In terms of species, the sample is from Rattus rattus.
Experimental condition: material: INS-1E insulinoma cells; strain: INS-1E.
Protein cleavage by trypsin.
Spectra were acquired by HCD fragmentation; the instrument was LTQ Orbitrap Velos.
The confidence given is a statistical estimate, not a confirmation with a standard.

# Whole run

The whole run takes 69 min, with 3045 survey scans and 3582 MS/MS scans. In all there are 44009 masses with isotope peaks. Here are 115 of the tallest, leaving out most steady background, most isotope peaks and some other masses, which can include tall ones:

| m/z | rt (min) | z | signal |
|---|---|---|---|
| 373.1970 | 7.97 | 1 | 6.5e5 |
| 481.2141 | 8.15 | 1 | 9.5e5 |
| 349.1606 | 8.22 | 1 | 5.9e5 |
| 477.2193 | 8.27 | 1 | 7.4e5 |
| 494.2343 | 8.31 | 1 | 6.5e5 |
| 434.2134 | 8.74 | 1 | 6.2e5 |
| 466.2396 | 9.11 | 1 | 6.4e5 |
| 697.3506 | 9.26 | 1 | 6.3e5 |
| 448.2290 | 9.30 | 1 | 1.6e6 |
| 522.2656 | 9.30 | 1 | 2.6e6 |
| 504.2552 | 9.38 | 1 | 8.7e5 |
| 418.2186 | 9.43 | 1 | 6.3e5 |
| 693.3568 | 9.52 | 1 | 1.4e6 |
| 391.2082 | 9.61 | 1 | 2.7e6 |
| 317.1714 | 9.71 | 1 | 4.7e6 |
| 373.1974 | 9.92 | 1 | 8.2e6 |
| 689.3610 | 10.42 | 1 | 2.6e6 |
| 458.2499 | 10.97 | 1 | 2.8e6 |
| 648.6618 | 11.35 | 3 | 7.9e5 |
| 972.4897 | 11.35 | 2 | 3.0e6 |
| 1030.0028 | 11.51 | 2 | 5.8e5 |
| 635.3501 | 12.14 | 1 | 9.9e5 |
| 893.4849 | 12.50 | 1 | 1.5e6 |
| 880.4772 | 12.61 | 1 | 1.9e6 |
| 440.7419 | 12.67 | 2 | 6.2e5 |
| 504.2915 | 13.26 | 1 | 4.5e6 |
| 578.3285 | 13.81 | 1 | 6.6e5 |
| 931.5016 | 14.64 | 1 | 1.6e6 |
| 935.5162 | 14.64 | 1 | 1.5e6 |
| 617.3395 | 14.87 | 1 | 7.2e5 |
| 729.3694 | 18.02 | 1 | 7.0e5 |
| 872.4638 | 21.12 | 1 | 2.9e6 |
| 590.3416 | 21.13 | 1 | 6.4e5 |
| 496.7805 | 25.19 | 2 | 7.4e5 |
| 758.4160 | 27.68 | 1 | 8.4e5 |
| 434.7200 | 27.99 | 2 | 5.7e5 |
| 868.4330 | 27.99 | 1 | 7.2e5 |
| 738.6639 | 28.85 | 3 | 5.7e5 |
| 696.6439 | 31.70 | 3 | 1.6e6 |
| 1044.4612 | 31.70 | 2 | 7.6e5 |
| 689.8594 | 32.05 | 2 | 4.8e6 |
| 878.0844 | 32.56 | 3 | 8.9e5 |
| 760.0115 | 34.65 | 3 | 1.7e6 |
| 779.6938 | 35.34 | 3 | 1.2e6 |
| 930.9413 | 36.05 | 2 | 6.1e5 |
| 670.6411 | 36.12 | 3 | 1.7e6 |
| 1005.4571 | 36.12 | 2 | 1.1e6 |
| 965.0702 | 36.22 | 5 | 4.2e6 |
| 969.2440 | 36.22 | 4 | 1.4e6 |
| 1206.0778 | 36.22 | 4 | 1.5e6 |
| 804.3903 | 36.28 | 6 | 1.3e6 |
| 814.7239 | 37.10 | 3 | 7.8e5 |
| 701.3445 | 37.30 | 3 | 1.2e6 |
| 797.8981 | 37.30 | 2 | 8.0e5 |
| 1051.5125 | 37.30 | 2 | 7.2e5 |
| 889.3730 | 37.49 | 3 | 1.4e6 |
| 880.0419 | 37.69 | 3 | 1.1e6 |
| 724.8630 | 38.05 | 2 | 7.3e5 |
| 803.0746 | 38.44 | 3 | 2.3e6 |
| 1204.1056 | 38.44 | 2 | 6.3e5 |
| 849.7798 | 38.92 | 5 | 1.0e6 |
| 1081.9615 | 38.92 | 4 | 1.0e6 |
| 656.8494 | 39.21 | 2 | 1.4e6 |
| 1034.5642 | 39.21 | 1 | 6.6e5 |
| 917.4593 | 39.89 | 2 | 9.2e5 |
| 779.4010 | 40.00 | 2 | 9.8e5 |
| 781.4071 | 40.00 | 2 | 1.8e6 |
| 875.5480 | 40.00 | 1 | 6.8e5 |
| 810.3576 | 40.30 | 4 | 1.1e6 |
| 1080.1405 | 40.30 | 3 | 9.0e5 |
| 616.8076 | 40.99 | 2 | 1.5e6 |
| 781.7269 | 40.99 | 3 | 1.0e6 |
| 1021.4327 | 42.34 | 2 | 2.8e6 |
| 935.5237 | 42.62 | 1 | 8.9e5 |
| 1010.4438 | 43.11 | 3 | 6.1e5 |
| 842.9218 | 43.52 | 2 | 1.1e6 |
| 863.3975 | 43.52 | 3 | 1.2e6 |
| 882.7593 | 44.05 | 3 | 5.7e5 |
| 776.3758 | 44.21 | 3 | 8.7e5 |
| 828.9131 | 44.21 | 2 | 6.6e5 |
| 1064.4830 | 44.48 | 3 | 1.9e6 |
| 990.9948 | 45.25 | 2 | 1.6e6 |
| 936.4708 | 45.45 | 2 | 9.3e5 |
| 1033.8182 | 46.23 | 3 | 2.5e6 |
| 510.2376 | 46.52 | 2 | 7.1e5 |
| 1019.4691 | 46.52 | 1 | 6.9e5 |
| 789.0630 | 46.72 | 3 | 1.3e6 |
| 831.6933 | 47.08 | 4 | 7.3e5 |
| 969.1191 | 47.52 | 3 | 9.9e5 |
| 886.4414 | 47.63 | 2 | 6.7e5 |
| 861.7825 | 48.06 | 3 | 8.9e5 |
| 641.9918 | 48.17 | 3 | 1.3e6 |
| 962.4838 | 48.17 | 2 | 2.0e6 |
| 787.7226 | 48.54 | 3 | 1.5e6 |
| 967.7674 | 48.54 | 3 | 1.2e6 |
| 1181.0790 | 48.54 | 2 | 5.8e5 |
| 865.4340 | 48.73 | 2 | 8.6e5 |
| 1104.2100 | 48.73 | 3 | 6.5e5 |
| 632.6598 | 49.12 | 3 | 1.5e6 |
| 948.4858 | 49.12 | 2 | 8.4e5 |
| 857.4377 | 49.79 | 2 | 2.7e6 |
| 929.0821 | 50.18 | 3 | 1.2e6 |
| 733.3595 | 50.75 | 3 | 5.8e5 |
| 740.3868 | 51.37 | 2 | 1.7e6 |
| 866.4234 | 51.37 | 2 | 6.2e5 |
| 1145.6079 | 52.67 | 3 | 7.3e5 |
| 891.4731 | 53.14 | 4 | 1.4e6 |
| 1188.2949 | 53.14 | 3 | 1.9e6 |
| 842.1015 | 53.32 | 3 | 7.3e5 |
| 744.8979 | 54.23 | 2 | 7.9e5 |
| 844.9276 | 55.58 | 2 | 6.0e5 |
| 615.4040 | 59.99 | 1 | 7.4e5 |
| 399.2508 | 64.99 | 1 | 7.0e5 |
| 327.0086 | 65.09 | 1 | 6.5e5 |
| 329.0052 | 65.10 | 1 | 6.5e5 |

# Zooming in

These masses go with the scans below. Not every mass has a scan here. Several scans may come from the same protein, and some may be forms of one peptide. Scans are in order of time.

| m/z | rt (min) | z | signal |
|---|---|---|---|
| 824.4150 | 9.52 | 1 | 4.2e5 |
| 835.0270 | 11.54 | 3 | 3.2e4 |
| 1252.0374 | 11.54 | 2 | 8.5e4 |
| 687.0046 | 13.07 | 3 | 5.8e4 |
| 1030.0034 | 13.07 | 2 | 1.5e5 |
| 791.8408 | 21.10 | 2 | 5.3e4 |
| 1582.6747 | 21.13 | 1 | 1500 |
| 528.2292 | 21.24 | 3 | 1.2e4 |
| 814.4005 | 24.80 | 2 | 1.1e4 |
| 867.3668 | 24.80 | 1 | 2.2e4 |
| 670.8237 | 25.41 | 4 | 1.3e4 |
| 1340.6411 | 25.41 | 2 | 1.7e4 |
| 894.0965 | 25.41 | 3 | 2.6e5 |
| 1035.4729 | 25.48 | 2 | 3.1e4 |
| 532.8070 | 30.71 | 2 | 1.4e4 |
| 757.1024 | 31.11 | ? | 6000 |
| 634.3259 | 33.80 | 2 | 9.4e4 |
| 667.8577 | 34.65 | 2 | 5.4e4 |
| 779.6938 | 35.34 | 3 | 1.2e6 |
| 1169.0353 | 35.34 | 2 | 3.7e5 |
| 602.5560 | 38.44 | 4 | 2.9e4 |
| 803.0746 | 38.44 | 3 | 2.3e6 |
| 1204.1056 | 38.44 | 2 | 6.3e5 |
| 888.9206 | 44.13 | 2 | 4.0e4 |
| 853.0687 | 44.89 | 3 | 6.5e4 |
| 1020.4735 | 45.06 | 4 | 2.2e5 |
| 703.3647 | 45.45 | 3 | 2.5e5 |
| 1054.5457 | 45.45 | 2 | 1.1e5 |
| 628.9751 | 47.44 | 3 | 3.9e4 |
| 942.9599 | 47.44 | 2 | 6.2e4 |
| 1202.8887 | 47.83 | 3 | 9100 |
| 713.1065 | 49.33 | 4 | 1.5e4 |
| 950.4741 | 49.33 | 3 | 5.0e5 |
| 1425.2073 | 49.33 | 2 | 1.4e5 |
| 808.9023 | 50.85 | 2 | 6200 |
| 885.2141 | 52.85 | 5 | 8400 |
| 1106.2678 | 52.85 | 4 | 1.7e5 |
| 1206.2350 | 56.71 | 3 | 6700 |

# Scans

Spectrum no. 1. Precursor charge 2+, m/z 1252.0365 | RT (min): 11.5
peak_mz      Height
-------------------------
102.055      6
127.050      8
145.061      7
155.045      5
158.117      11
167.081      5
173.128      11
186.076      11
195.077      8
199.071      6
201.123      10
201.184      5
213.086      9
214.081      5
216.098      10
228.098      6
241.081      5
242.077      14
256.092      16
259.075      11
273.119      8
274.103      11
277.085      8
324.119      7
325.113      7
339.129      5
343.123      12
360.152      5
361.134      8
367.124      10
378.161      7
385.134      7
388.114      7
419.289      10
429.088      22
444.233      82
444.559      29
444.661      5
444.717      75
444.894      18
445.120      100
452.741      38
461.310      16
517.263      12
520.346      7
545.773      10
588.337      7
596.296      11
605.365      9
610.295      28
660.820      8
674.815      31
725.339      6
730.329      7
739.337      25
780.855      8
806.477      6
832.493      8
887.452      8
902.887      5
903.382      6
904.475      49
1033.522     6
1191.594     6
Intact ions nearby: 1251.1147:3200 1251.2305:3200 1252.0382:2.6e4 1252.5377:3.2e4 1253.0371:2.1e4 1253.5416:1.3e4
First choice: [+304.2054]-RSGPSDEGEEEM[+15.9949]EDGTVTNGS
Posterior probability: 90%
From: Small nuclear ribonucleoprotein polypeptide A' (Snrpa1, A0A8I6AMZ5, Rattus norvegicus)
Assignments: 102.06: E immonium | 145.06: y2-H2O | 256.09: int. DGT-H2O | 273.12: int. TNG | 274.10: int. DGT | 360.15: y4-H2O | 361.13: y4-NH3 | 378.16: y4 | 461.31: b1 | 520.35: a2 | 588.34: b3-NH3 | 605.37: b3 | 674.82: b10 2+ | 730.33: b11-H2O 2+ | 739.34: b11 2+ | 887.45: b6-NH3 | 904.48: b6 | 1033.52: b7

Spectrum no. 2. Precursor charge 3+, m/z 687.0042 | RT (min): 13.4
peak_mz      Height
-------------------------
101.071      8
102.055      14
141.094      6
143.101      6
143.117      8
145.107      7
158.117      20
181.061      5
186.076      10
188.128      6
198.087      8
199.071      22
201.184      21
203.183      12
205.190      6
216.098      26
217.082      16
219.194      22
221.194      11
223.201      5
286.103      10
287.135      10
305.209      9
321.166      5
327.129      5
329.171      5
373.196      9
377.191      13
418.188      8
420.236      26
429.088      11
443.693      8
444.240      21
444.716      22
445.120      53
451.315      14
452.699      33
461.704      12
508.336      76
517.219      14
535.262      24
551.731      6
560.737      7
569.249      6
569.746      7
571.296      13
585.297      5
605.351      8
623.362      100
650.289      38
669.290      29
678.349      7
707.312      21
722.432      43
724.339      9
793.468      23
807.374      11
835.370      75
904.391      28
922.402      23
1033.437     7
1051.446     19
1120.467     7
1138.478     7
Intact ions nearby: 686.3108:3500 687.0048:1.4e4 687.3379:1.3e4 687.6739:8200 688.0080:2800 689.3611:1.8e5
First choice: [+304.2054]-DDDGQSESQAVN[+0.9840]GK[+304.2054]
Posterior probability: 99%
From: Chromogranin-A (Chga, P10354, Rattus norvegicus)
Assignments: 101.07: Q immonium | 102.06: E immonium | 198.09: int. QS-H2O | 199.07: int. SE-H2O | 216.10: int. QS | 217.08: int. SE | 287.14: int. SQA | 305.21: tag ion | 420.24: b1 | 451.32: y1 | 508.34: y2 | 535.26: b2 | 605.35: y3-H2O | 623.36: y3 | 650.29: b3 | 707.31: b4 | 722.43: y4 | 793.47: y5 | 807.37: a5 | 835.37: b5 | 904.39: b6-H2O | 922.40: b6 | 1033.44: b7-H2O | 1051.45: b7 | 1120.47: b8-H2O | 1138.48: b8

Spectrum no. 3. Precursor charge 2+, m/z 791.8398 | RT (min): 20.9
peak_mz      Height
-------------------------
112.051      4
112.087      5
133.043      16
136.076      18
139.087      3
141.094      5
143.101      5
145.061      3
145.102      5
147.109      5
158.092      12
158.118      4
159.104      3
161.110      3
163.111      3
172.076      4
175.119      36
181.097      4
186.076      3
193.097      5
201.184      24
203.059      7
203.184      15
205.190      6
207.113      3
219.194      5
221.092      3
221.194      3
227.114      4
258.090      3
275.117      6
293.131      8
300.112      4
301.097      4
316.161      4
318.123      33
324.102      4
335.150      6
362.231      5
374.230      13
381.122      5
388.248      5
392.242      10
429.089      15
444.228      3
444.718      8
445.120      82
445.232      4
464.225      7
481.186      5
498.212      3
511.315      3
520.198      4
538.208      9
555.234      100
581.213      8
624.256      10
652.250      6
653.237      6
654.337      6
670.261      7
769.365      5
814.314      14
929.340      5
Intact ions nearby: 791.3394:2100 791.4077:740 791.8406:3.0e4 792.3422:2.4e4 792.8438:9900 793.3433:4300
First choice: [+304.2054]-SFDDSGN[+0.9840]GYC[+57.0215]R
Posterior probability: 99%
From: Fatty acid synthase (Fasn, P12785, Rattus norvegicus)
Assignments: 112.09: R-NH3 immonium | 133.04: C(cam) immonium | 136.08: Y immonium | 145.06: int. SG | 158.09: y1-NH3 | 175.12: y1 | 193.10: int. GY-CO | 221.09: int. GY | 318.12: y2-NH3 | 324.10: int. YC[+57.0215] | 335.15: y2 | 381.12: int. GYC[+57.0215] | 392.24: b1 | 481.19: y3-NH3 | 498.21: y3 | 511.32: a2 | 538.21: y4-NH3 | 555.23: y4 | 653.24: y5-NH3 | 654.34: b3 | 670.26: y5 | 769.37: b4 | 814.31: y7 | 929.34: y8

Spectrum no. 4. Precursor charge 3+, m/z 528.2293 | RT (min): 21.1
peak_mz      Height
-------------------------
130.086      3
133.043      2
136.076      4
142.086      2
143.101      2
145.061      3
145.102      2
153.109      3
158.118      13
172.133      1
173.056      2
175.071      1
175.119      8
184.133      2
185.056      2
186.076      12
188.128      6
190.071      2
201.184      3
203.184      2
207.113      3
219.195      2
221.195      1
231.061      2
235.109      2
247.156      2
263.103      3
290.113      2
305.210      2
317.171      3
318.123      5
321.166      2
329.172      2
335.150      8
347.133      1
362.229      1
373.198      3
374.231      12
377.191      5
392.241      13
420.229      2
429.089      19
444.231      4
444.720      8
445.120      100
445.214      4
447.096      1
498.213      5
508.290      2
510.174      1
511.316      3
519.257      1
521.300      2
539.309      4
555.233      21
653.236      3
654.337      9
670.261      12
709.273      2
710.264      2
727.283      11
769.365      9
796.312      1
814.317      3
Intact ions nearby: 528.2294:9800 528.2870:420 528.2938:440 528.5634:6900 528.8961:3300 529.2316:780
Same neutral mass as scan 3, at another charge and at about the same time. The peaks in common include that scan's b3, b4, y1, y2, y3, y4, y5 and y7.
First choice: [+304.2054]-SFDDSGN[+0.9840]GYC[+57.0215]R
Posterior probability: 99%
From: Fatty acid synthase (Fasn, P12785, Rattus norvegicus)
Assignments: 133.04: C(cam) immonium | 136.08: Y immonium | 175.12: y1 | 305.21: tag ion | 318.12: y2-NH3 | 335.15: y2 | 392.24: b1 | 498.21: y3 | 511.32: a2 | 521.30: b2-H2O | 539.31: b2 | 555.23: y4 | 653.24: y5-NH3 | 654.34: b3 | 670.26: y5 | 710.26: y6-NH3 | 727.28: y6 | 769.37: b4 | 796.31: y7-H2O | 814.32: y7

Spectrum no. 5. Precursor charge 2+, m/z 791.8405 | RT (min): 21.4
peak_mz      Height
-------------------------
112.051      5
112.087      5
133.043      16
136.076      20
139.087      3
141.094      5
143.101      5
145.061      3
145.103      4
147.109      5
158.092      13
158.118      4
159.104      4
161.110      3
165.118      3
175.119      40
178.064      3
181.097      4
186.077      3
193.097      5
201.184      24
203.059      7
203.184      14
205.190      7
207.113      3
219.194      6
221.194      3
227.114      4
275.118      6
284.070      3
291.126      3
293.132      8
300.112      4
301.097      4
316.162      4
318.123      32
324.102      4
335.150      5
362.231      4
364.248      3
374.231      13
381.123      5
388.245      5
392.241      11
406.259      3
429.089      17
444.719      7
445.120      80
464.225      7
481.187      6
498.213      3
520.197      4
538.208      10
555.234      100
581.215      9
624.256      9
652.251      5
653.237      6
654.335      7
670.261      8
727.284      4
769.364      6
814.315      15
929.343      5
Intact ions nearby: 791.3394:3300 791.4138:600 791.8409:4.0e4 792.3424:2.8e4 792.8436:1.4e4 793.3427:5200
The same neutral mass as scan 4, in a different charge state and at about the same time. Recurring here: that scan's b4, y1, y2, y3, y4, y5, y6 and y7.
First choice: [+304.2054]-SFDDSGN[+0.9840]GYC[+57.0215]R
Posterior probability: 99%
From: Fatty acid synthase (Fasn, P12785, Rattus norvegicus)
Assignments: 112.09: R-NH3 immonium | 133.04: C(cam) immonium | 136.08: Y immonium | 145.06: int. SG | 158.09: y1-NH3 | 175.12: y1 | 318.12: y2-NH3 | 324.10: int. YC[+57.0215] | 335.15: y2 | 364.25: a1 | 381.12: int. GYC[+57.0215] | 392.24: b1 | 481.19: y3-NH3 | 498.21: y3 | 538.21: y4-NH3 | 555.23: y4 | 653.24: y5-NH3 | 654.34: b3 | 670.26: y5 | 727.28: y6 | 769.36: b4 | 814.32: y7 | 929.34: y8

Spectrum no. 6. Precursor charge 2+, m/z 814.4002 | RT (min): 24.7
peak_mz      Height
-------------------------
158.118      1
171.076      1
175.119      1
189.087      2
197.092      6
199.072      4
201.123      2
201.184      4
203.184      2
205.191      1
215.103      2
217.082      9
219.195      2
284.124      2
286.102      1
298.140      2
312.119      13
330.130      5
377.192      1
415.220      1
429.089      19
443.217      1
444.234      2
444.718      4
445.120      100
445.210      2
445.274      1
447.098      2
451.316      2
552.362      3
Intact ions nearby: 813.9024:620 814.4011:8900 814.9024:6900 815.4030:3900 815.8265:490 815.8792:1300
First choice: [+42.0106]-ATDISESSGADTK[+304.2054]
Posterior probability: 90%
From: Density-regulated protein (Denr, B0BNB2, Rattus norvegicus)
Assignments: 197.09: b2-H2O | 215.10: b2 | 312.12: b3-H2O | 330.13: b3 | 415.22: a4 | 443.22: b4 | 451.32: y1 | 552.36: y2

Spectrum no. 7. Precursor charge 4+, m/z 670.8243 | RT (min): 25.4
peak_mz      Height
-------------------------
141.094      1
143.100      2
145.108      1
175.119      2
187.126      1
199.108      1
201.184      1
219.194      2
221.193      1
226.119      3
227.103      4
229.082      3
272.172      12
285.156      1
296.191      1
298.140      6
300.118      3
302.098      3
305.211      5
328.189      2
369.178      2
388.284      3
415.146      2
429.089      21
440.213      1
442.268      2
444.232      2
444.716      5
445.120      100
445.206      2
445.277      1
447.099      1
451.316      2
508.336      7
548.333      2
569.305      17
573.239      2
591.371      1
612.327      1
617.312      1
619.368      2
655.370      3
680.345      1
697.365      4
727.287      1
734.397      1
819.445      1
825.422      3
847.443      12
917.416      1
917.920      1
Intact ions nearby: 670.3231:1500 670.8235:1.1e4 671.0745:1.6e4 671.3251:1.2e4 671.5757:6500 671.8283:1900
First choice: [+42.0106]-ADADK[+304.2054]PEAAAGDDGPQQQPAEPR
Posterior probability: 90%
From: Myelin expression factor 2 (Myef2, A0A0G2K402, Rattus norvegicus)
Assignments: 175.12: y1 | 229.08: b2 | 272.17: y2 | 285.16: y5 2+ | 298.14: int. PEA | 300.12: b3 | 302.10: int. DAD | 305.21: tag ion | 369.18: int. PEAA | 415.15: b4 | 440.21: int. PEAAA | 569.31: y5 | 619.37: int. ADK[+304.2054] | 697.37: y6 | 734.40: int. DADK[+304.2054] | 819.45: a5 | 825.42: y7 | 847.44: b5 | 917.42: y18 2+ | 917.92: y18 2+ isotope

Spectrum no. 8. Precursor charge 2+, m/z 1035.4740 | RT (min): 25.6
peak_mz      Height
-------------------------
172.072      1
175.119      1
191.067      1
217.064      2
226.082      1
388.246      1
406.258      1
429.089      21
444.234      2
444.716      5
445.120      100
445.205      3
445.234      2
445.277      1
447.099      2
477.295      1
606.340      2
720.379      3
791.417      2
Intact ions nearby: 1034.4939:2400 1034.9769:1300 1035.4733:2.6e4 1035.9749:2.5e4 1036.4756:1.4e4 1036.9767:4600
First choice: [+304.2054]-TAENATSGETLEENGAGD
Posterior probability: 90%
From: Proliferation-associated protein 2G4 (Pa2g4, Q6AYD3, Rattus norvegicus)
Assignments: 191.07: y2 | 406.26: b1 | 477.30: b2 | 606.34: b3 | 720.38: b4 | 791.42: b5

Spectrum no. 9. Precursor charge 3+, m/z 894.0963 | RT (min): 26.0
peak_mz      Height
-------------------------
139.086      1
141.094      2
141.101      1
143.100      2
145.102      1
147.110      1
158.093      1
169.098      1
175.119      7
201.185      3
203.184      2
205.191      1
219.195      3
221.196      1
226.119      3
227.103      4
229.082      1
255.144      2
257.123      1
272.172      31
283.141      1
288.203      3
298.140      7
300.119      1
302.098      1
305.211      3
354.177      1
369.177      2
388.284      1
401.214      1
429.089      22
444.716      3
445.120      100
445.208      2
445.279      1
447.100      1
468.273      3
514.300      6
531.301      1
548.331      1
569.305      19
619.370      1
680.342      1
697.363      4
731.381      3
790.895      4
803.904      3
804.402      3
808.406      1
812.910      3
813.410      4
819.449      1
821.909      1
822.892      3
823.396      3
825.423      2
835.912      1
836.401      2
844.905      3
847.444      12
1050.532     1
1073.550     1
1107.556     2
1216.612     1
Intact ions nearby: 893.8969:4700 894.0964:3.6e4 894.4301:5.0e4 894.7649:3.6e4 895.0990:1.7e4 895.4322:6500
The same neutral mass as scan 7, at another charge. The peaks in common include that scan's b2, b3, b5, y1, y2, y5, y6 and y7.
First choice: [+42.0106]-ADADK[+304.2054]PEAAAGDDGPQQQPAEPR
Posterior probability: 99%
From: Myelin expression factor 2 (Myef2, A0A0G2K402, Rattus norvegicus)
Assignments: 158.09: y1-NH3 | 175.12: y1 | 229.08: b2 | 255.14: y2-NH3 | 272.17: y2 | 283.14: int. GPQ | 298.14: int. PEA | 300.12: b3 | 302.10: int. DAD | 305.21: tag ion | 354.18: int. PQQ | 369.18: int. PEAA | 401.21: y3 | 569.31: y5 | 619.37: int. ADK[+304.2054] | 680.34: y6-NH3 | 697.36: y6 | 819.45: a5 | 825.42: y7 | 847.44: b5 | 1050.53: y9 | 1073.55: b7 | 1107.56: y10

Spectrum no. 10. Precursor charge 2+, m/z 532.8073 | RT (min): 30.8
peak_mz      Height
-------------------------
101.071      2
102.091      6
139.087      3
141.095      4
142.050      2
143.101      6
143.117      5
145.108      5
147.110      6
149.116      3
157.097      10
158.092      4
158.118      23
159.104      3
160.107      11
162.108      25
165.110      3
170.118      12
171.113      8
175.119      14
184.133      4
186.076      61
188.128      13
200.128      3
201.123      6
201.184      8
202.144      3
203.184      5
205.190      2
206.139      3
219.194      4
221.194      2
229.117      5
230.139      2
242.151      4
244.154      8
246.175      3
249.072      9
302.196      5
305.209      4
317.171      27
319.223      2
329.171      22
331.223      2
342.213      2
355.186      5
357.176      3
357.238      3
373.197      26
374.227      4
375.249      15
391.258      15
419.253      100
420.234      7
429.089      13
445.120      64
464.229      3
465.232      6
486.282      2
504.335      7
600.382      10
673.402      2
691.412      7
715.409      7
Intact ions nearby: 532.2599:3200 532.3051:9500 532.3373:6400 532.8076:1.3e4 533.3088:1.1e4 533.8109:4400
First choice: no confident match

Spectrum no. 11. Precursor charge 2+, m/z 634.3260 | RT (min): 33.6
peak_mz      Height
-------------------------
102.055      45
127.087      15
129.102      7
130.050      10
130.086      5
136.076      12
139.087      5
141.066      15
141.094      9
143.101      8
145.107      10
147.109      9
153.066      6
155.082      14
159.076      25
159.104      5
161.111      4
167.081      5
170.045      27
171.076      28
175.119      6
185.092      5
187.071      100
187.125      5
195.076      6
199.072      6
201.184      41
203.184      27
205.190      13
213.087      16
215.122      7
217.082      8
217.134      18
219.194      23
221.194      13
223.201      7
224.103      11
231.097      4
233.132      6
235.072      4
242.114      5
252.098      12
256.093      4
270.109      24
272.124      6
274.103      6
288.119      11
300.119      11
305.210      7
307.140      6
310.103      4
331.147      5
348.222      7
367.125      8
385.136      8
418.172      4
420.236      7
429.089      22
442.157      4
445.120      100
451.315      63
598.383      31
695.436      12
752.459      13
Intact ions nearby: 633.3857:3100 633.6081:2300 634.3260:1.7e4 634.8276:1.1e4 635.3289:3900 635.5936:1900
First choice: [+42.0106]-AGETDGPFK[+304.2054]
Posterior probability: 99%
From: Mannose-P-dolichol utilization defect 1 protein (Mpdu1, A6HFS6, Rattus norvegicus)
Assignments: 102.06: E immonium | 153.07: b2-H2O | 171.08: b2 | 272.12: a3 | 300.12: b3 | 305.21: tag ion | 451.32: y1 | 598.38: y2 | 695.44: y3 | 752.46: y4

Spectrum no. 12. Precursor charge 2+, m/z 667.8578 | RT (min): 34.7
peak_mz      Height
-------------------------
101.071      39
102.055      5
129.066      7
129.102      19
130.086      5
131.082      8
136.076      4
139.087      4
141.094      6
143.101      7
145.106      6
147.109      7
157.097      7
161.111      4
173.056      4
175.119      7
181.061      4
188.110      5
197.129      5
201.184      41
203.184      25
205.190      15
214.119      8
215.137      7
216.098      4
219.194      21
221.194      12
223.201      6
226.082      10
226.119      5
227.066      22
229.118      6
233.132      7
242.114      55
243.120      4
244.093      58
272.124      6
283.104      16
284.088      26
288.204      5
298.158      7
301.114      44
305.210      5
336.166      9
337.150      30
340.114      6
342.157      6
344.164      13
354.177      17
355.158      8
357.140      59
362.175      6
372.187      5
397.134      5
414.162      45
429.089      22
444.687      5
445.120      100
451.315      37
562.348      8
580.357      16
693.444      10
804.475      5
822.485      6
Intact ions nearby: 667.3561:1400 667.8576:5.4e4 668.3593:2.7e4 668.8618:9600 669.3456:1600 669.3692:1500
First choice: [+42.0106]-AQDGVELEK[+304.2054]
Posterior probability: 99%
From: Shiftless antiviral inhibitor of ribosomal frameshifting protein homolog (Shfl, Q5RJN4, Rattus norvegicus)
Assignments: 101.07: Q immonium | 102.06: E immonium | 214.12: a2 | 242.11: b2 | 243.12: b2 isotope | 272.12: int. DGV | 301.11: int. QDG | 305.21: tag ion | 340.11: b3-NH3 | 357.14: b3 | 397.13: b4-NH3 | 414.16: b4 | 451.32: y1 | 562.35: y2-H2O | 580.36: y2 | 693.44: y3 | 804.48: y4-H2O | 822.49: y4

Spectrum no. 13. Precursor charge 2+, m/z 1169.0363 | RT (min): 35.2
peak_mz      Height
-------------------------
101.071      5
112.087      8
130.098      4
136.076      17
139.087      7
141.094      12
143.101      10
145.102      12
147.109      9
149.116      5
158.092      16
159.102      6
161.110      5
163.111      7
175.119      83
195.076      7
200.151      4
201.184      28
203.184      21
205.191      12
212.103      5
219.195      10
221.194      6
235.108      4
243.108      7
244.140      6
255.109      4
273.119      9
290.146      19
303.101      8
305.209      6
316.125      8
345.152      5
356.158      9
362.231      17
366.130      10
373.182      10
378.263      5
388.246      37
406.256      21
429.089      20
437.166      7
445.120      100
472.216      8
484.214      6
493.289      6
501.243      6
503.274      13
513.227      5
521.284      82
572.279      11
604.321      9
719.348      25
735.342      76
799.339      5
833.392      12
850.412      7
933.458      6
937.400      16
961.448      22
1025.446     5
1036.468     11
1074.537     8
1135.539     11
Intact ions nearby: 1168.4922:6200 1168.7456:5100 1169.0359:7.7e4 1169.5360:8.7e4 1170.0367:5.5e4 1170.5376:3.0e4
First choice: [+304.2054]-TDM[+15.9949]DNQIVVSDYAQM[+15.9949]DR
Posterior probability: 90%
From: T-complex protein 1 subunit delta (Cct4, Q7TPB1, Rattus norvegicus)
Assignments: 101.07: Q immonium | 112.09: R-NH3 immonium | 136.08: Y immonium | 158.09: y1-NH3 | 175.12: y1 | 273.12: y2-NH3 | 290.15: y2 | 305.21: tag ion | 366.13: int. SDY | 373.18: y3-CH4SO | 378.26: a1 | 406.26: b1 | 437.17: int. SDYA | 493.29: a2 | 501.24: y4-CH4SO | 503.27: b2-H2O | 521.28: b2 | 572.28: y5-CH4SO | 604.32: b3-CH4SO | 719.35: b4-CH4SO | 735.34: y6-CH4SO | 799.34: y6 | 833.39: b5-CH4SO | 937.40: y8-CH4SO | 961.45: b6-CH4SO | 1025.45: b6 | 1036.47: y9-CH4SO | 1074.54: b7-CH4SO | 1135.54: y10-CH4SO

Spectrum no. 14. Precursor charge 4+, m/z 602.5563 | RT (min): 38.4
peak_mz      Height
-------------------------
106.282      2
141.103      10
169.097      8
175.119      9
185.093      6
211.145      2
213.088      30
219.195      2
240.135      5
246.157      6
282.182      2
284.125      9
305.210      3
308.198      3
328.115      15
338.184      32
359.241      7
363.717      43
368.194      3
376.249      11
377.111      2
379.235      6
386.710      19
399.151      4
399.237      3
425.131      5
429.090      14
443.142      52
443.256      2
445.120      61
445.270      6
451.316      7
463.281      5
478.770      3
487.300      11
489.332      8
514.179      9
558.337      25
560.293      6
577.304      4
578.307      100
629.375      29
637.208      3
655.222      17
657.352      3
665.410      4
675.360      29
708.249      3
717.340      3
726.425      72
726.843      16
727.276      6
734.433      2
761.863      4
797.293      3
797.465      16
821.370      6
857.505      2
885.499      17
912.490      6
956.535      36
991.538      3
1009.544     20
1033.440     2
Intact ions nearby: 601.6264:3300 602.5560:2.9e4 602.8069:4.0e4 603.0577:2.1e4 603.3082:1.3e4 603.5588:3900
First choice: [+304.2054]-ASDPPLAPDDDPDAPAAQLAR
Posterior probability: 99%
From: ProSAAS (Pcsk1n, Q9QXU9, Rattus norvegicus)
Assignments: 141.10: int. AP-CO | 169.10: int. AP | 175.12: y1 | 185.09: int. DP-CO | 211.15: int. PL | 213.09: int. DP | 240.14: int. APA | 246.16: y2 | 282.18: int. PLA | 284.13: int. APD | 305.21: tag ion | 308.20: int. PPL | 328.12: int. PDD | 359.24: y3 | 363.72: y7 2+ | 368.19: int. PAAQ | 376.25: b1 | 379.24: int. PPLA | 399.15: int. APDD | 399.24: y8 2+ | 443.14: int. PDDD | 445.27: b2-H2O | 463.28: b2 | 487.30: y4 | 558.34: y5 | 578.31: b3 | 629.38: y6 | 655.22: int. PDDDPD | 657.35: b4-H2O | 675.36: b4 | 717.34: y14-H2O 2+ | 726.43: y7 | 761.86: y15 2+ | 797.47: y8 | 857.51: a6 | 885.50: b6 | 912.49: y9 | 956.54: b7 | 991.54: y10-H2O | 1009.54: y10

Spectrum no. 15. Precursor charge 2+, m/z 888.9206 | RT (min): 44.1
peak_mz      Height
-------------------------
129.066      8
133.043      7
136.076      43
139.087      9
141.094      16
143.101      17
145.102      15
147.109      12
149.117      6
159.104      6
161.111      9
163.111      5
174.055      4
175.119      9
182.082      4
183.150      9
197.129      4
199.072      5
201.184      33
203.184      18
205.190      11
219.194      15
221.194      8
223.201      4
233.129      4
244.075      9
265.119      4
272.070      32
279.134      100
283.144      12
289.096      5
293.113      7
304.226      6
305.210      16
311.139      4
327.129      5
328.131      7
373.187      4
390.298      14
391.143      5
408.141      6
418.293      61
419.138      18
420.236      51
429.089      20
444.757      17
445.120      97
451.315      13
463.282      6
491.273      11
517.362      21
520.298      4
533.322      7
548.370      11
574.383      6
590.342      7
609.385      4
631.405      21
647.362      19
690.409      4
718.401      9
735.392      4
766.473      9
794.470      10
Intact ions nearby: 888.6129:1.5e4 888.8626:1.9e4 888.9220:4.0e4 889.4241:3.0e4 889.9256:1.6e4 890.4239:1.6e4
First choice: none found

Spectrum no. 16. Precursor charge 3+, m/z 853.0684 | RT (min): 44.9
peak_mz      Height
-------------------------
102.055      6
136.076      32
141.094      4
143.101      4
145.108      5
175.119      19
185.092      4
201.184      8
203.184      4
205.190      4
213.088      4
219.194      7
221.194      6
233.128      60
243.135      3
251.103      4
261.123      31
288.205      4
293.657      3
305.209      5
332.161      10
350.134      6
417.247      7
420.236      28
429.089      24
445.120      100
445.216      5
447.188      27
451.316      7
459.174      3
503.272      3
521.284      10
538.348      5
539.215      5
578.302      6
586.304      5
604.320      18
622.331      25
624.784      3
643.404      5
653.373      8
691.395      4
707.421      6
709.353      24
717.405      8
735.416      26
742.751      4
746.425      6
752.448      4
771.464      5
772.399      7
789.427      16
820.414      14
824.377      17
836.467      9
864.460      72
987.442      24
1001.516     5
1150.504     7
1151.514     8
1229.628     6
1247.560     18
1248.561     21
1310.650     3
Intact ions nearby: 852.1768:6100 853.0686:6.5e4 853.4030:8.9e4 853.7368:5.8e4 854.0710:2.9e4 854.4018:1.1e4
First choice: [+304.2054]-DTTLEPYADPYYDYEIER
Posterior probability: 99%
From: Zinc finger CCCH domain-containing protein 18 (Zc3h18, Q6TQE1, Rattus norvegicus)
Assignments: 102.06: E immonium | 136.08: Y immonium | 175.12: y1 | 185.09: int. DP-CO | 213.09: int. DP | 233.13: int. PY-CO | 243.14: int. LE | 261.12: int. PY | 305.21: tag ion | 332.16: int. PYA | 350.13: int. YAD | 417.25: y3 | 420.24: b1 | 447.19: int. PYAD | 503.27: b2-H2O | 521.28: b2 | 539.22: int. DPYY | 604.32: b3-H2O | 622.33: b3 | 707.42: a4 | 709.35: y5 | 717.41: b4-H2O | 735.42: b4 | 824.38: y6 | 836.47: a5 | 864.46: b5 | 987.44: y7 | 1150.50: y8 | 1151.51: y8 isotope | 1247.56: y9 | 1248.56: y9 isotope | 1310.65: b9

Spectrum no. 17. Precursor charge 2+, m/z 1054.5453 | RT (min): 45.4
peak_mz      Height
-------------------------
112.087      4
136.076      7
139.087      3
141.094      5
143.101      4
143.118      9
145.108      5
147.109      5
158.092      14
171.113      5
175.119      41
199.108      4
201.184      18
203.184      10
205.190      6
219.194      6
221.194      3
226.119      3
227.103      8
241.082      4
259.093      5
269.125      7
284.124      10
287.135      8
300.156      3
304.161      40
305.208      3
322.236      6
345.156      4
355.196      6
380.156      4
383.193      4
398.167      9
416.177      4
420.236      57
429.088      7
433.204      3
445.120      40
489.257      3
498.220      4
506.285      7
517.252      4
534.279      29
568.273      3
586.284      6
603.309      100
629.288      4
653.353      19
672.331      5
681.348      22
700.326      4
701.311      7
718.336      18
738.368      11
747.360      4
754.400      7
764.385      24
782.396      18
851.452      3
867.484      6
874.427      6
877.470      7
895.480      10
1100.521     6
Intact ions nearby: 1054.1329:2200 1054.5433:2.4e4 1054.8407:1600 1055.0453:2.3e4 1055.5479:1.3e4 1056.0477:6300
First choice: [+304.2054]-DNFTLIPEGVN[+0.9840]GIEER
Posterior probability: 99%
From: Dihydropyrimidinase-related protein 1 (Crmp1, Q62950, Rattus norvegicus)
Assignments: 112.09: R-NH3 immonium | 143.12: int. GI-CO | 158.09: y1-NH3 | 171.11: int. GI | 175.12: y1 | 199.11: int. PE-CO | 227.10: int. PE | 241.08: int. EE-H2O | 259.09: int. EE | 284.12: int. PEG | 287.14: y2-NH3 | 300.16: int. GIE | 304.16: y2 | 305.21: tag ion | 383.19: int. PEGV | 416.18: y3-NH3 | 420.24: b1 | 433.20: y3 | 498.22: int. PEGVN[+0.9840] | 506.29: a2 | 517.25: b2-NH3 | 534.28: b2 | 586.28: y5-NH3 | 603.31: y5 | 653.35: a3 | 681.35: b3 | 700.33: y6-H2O | 701.31: y6-NH3 | 718.34: y6 | 754.40: a4 | 764.39: b4-H2O | 782.40: b4 | 867.48: a5 | 874.43: y8 | 877.47: b5-H2O | 895.48: b5 | 1100.52: y10

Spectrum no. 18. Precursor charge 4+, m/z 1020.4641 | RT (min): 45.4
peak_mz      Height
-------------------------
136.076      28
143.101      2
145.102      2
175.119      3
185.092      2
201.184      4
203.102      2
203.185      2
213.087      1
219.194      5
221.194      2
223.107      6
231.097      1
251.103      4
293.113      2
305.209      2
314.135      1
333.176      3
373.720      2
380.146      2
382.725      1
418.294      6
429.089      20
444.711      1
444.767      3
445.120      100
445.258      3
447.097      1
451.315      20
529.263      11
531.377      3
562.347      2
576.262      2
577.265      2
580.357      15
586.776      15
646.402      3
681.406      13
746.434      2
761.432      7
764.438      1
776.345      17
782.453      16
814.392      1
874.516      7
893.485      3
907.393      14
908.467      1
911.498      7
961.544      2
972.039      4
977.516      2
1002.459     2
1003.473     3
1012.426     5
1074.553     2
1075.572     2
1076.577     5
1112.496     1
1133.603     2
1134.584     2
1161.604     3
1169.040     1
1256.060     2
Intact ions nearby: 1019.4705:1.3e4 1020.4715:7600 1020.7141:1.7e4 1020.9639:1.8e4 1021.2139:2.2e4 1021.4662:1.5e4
First choice: [+304.2054]-LLDDISNGYDDTEDGGHTLGDC[+57.0215]SYSYETTEK[+304.2054]
Posterior probability: 90%
From: Microtubule-associated protein 1B (Map1b, P15205, Rattus norvegicus)
Assignments: 136.08: Y immonium | 305.21: tag ion | 380.15: int. SYE | 382.73: y4-H2O 2+ | 418.29: b1 | 451.32: y1 | 529.26: y6-NH3 2+ | 531.38: b2 | 562.35: y2-H2O | 580.36: y2 | 646.40: b3 | 681.41: y3 | 761.43: b4 | 764.44: y4-H2O | 782.45: y4 | 874.52: b5 | 893.49: y5-H2O | 911.50: y5 | 961.54: b6 | 1074.55: y6 | 1075.57: y6 isotope

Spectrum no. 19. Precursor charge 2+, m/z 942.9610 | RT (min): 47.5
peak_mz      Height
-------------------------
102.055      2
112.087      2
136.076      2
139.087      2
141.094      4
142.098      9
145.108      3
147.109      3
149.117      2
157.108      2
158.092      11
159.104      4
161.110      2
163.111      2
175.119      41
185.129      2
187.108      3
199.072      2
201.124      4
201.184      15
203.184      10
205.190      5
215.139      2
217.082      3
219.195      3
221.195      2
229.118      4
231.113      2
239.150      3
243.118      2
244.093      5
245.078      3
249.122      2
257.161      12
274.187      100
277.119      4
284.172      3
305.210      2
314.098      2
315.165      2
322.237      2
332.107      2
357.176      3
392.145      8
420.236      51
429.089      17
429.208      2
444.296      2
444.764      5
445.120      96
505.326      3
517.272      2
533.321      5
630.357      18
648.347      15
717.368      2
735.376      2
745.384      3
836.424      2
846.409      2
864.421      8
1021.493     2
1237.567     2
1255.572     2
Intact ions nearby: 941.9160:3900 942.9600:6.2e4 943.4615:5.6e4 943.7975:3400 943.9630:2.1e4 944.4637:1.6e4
First choice: [+304.2054]-DLDSEFEDLAGDVR
Posterior probability: 99%
From: PDZ domain-containing protein 8 (Pdzd8, D3ZXY2, Rattus norvegicus)
Assignments: 102.06: E immonium | 112.09: R-NH3 immonium | 157.11: y1-H2O | 158.09: y1-NH3 | 175.12: y1 | 185.13: int. LA | 199.07: int. SE-H2O | 201.12: int. LD-CO | 217.08: int. SE | 229.12: int. LD | 244.09: int. AGD | 245.08: int. ED | 249.12: int. EF-CO | 257.16: y2-NH3 | 274.19: y2 | 277.12: int. EF | 305.21: tag ion | 314.10: int. DSE-H2O | 332.11: int. DSE | 357.18: int. DLAG | 392.15: int. FED | 420.24: b1 | 429.21: y4-NH3 | 505.33: a2 | 517.27: y5 | 533.32: b2 | 630.36: y6 | 648.35: b3 | 717.37: b4-H2O | 735.38: b4 | 745.38: y7 | 836.42: a5 | 846.41: b5-H2O | 864.42: b5 | 1021.49: y9 | 1237.57: y11 | 1255.57: b8

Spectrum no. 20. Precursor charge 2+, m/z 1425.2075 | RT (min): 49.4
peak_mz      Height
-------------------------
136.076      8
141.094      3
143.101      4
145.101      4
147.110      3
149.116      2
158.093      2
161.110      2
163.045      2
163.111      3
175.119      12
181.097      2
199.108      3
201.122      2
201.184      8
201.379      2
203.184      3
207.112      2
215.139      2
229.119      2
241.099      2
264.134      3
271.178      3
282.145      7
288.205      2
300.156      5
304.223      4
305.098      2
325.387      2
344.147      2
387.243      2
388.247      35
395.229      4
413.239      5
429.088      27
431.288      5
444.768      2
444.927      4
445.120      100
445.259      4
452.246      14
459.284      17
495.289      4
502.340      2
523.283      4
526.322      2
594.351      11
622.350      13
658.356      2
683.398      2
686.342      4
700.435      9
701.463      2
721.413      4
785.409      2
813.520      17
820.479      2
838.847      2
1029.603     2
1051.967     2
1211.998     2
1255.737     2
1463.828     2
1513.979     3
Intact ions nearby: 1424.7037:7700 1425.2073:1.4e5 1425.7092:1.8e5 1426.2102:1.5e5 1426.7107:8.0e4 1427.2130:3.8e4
First choice: [+304.2054]-M[+15.9949]AYVVDLDDEYADTDIPTTLIR
Posterior probability: 90%
From: Protein Red (Ik, Q66HG8, Rattus norvegicus)
Assignments: 136.08: Y immonium | 158.09: y1-NH3 | 175.12: y1 | 271.18: y2-NH3 | 282.15: int. PTT-H2O | 288.21: y2 | 300.16: int. PTT | 344.15: int. DLD | 413.24: int. IPTT | 452.25: b1 | 459.28: b2-CH4SO | 495.29: a2 | 502.34: y4 | 523.28: b2 | 526.32: int. PTTLI | 622.35: b3-CH4SO | 658.36: a3 | 683.40: y6-NH3 | 686.34: b3 | 700.44: y6 | 721.41: b4-CH4SO | 785.41: b4 | 813.52: y7 | 820.48: b5-CH4SO | 1029.60: y9

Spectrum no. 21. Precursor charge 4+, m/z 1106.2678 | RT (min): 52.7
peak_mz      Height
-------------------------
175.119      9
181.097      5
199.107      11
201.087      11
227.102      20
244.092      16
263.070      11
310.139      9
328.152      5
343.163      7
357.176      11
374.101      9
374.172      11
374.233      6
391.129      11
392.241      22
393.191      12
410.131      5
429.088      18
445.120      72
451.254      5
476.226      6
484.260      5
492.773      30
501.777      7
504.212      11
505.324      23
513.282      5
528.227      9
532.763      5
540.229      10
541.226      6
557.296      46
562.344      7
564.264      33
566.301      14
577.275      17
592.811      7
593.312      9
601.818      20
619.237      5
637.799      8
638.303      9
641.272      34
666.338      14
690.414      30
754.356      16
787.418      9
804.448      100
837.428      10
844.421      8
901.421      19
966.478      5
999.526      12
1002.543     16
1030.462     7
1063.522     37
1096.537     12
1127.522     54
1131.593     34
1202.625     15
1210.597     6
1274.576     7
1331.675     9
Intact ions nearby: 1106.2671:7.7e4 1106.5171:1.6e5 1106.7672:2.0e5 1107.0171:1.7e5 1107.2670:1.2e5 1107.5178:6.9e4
First choice: [+304.2054]-SLGQNPTEAELQDM[+15.9949]INEVDADGNGTIDFPEFLTMM[+31.9898]AR
Posterior probability: 25%
Other candidates: [+304.2054]-SLGQNPTEAELQDM[+15.9949]INEVDADGNGTIDFPEFLTM[+31.9898]MAR [15%]
From: Calmodulin-1 (Calm1, P0DP29, Rattus norvegicus), if the peptide is right
Assignments (best match): 175.12: y1 | 181.10: int. PT-H2O | 199.11: int. PT | 201.09: int. EA | 227.10: int. PE | 244.09: int. QD | 263.07: int. DM[+15.9949] | 310.14: int. PTE-H2O | 328.15: int. PTE | 343.16: int. NEV | 357.18: int. LQD | 374.17: int. FPE | 391.13: int. QDM[+15.9949] | 392.24: b1 | 504.21: int. LQDM[+15.9949] | 505.32: b2 | 528.23: int. PTEAE | 540.23: y4 | 541.23: y4 isotope | 562.34: b3 | 564.26: y9 2+ | 637.80: y10 2+ | 638.30: y10 2+ isotope | 641.27: y5 | 690.41: b4 | 754.36: y6 | 787.42: b5-NH3 | 804.45: b5 | 901.42: y7 | 1002.54: b7 | 1030.46: y8 | 1127.52: y9 | 1131.59: b8 | 1202.63: b9 | 1274.58: y10 | 1331.68: b10

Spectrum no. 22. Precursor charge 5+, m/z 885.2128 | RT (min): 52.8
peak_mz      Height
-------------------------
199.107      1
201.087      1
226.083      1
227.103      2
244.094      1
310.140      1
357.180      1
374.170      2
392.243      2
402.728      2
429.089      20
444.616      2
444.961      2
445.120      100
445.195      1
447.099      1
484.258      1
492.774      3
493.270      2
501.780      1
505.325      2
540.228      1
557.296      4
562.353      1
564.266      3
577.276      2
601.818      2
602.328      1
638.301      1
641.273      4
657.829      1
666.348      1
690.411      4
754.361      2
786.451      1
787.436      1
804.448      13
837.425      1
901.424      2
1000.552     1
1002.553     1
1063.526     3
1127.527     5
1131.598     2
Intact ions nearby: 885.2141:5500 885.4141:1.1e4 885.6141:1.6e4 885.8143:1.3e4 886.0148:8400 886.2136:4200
First choice: [+304.2054]-SLGQNPTEAELQDM[+15.9949]INEVDADGNGTIDFPEFLTMM[+31.9898]AR
Posterior probability: 25%
Other candidates: [+304.2054]-SLGQNPTEAELQDM[+15.9949]INEVDADGNGTIDFPEFLTM[+31.9898]MAR [15%]
From: Calmodulin-1 (Calm1, P0DP29, Rattus norvegicus), if the peptide is right
Assignments (best match): 244.09: int. ADG | 357.18: int. LQD | 374.17: int. FPE | 392.24: b1 | 505.33: b2 | 540.23: y4 | 562.35: b3 | 564.27: y9 2+ | 641.27: y5 | 690.41: b4 | 754.36: y6 | 786.45: b5-H2O | 787.44: b5-NH3 | 804.45: b5 | 901.42: y7 | 1002.55: b7 | 1127.53: y9 | 1131.60: b8

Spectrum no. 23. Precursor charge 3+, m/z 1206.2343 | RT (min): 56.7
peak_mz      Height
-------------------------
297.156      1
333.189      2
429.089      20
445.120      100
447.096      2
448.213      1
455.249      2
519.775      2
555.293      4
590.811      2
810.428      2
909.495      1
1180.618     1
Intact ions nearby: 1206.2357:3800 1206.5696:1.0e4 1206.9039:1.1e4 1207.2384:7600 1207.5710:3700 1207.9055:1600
First choice: [+304.2054]-FTEQVEAAVEALSSDPAQPM[+15.9949]DENEFIDASR
Posterior probability: 60%
From: Catenin alpha-1 (Ctnna1, Q5U302, Rattus norvegicus), if the peptide is right
Assignments: 333.19: y3 | 448.21: y4 | 810.43: b4 | 909.50: b5 | 1180.62: b8

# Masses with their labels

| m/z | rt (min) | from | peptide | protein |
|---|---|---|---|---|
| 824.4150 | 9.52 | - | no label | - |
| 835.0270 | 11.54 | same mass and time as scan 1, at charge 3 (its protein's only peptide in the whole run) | [+304.2054]-RSGPSDEGEEEM[+15.9949]EDGTVTNGS | Snrpa1 (rests on one peptide) |
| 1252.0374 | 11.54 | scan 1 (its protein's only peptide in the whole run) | [+304.2054]-RSGPSDEGEEEM[+15.9949]EDGTVTNGS | Snrpa1 (rests on one peptide) |
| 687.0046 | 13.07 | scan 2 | [+304.2054]-DDDGQSESQAVN[+0.9840]GK[+304.2054] | Chga |
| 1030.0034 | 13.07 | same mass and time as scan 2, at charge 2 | [+304.2054]-DDDGQSESQAVN[+0.9840]GK[+304.2054] | Chga |
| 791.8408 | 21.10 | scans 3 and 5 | [+304.2054]-SFDDSGN[+0.9840]GYC[+57.0215]R | Fasn |
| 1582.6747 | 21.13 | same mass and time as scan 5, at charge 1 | [+304.2054]-SFDDSGN[+0.9840]GYC[+57.0215]R | Fasn |
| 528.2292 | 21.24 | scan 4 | [+304.2054]-SFDDSGN[+0.9840]GYC[+57.0215]R | Fasn |
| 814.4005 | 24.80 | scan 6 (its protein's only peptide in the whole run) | [+42.0106]-ATDISESSGADTK[+304.2054] | Denr (rests on one peptide) |
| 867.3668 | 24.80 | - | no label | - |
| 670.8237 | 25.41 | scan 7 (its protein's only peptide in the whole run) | [+42.0106]-ADADK[+304.2054]PEAAAGDDGPQQQPAEPR | Myef2 (rests on one peptide) |
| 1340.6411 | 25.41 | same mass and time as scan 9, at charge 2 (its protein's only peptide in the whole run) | [+42.0106]-ADADK[+304.2054]PEAAAGDDGPQQQPAEPR | Myef2 (rests on one peptide) |
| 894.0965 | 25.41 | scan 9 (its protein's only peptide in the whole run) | [+42.0106]-ADADK[+304.2054]PEAAAGDDGPQQQPAEPR | Myef2 (rests on one peptide) |
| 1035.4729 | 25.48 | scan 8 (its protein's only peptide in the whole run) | [+304.2054]-TAENATSGETLEENGAGD | Pa2g4 (rests on one peptide) |
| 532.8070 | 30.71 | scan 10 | no label | - |
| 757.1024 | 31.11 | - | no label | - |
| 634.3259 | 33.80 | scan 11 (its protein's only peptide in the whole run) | [+42.0106]-AGETDGPFK[+304.2054] | Mpdu1 (rests on one peptide) |
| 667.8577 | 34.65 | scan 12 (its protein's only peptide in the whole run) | [+42.0106]-AQDGVELEK[+304.2054] | Shfl (rests on one peptide) |
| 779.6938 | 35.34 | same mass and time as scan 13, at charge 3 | [+304.2054]-TDM[+15.9949]DNQIVVSDYAQM[+15.9949]DR | Cct4 |
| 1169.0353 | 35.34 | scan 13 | [+304.2054]-TDM[+15.9949]DNQIVVSDYAQM[+15.9949]DR | Cct4 |
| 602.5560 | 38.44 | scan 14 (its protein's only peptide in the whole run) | [+304.2054]-ASDPPLAPDDDPDAPAAQLAR | Pcsk1n (rests on one peptide) |
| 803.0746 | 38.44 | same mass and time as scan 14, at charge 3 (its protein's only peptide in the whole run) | [+304.2054]-ASDPPLAPDDDPDAPAAQLAR | Pcsk1n (rests on one peptide) |
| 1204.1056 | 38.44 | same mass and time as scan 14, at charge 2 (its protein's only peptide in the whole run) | [+304.2054]-ASDPPLAPDDDPDAPAAQLAR | Pcsk1n (rests on one peptide) |
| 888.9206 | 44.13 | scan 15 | no label | - |
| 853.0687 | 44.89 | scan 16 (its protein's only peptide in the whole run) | [+304.2054]-DTTLEPYADPYYDYEIER | Zc3h18 (rests on one peptide) |
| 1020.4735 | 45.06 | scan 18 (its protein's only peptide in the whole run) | [+304.2054]-LLDDISNGYDDTEDGGHTLGDC[+57.0215]SYSYETTEK[+304.2054] | Map1b (rests on one peptide) |
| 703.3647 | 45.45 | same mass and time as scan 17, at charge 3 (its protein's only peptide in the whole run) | [+304.2054]-DNFTLIPEGVN[+0.9840]GIEER | Crmp1 (rests on one peptide) |
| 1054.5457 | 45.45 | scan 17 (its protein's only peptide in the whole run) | [+304.2054]-DNFTLIPEGVN[+0.9840]GIEER | Crmp1 (rests on one peptide) |
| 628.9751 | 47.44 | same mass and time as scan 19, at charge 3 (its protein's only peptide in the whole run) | [+304.2054]-DLDSEFEDLAGDVR | Pdzd8 (rests on one peptide) |
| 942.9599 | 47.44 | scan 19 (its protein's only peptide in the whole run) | [+304.2054]-DLDSEFEDLAGDVR | Pdzd8 (rests on one peptide) |
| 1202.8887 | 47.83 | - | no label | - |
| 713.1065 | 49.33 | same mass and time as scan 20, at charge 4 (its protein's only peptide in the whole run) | [+304.2054]-M[+15.9949]AYVVDLDDEYADTDIPTTLIR | Ik (rests on one peptide) |
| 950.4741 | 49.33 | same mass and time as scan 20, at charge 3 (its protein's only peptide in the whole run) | [+304.2054]-M[+15.9949]AYVVDLDDEYADTDIPTTLIR | Ik (rests on one peptide) |
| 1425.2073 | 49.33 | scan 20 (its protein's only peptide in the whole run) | [+304.2054]-M[+15.9949]AYVVDLDDEYADTDIPTTLIR | Ik (rests on one peptide) |
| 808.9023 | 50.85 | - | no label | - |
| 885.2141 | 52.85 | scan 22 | [+304.2054]-SLGQNPTEAELQDM[+15.9949]INEVDADGNGTIDFPEFLTMM[+31.9898]AR (only a guess) | Calm1, if the peptide is right |
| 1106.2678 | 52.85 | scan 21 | [+304.2054]-SLGQNPTEAELQDM[+15.9949]INEVDADGNGTIDFPEFLTMM[+31.9898]AR (only a guess) | Calm1, if the peptide is right |
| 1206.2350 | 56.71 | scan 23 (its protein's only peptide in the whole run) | [+304.2054]-FTEQVEAAVEALSSDPAQPM[+15.9949]DENEFIDASR (uncertain) | Ctnna1, if the peptide is right (rests on one peptide) |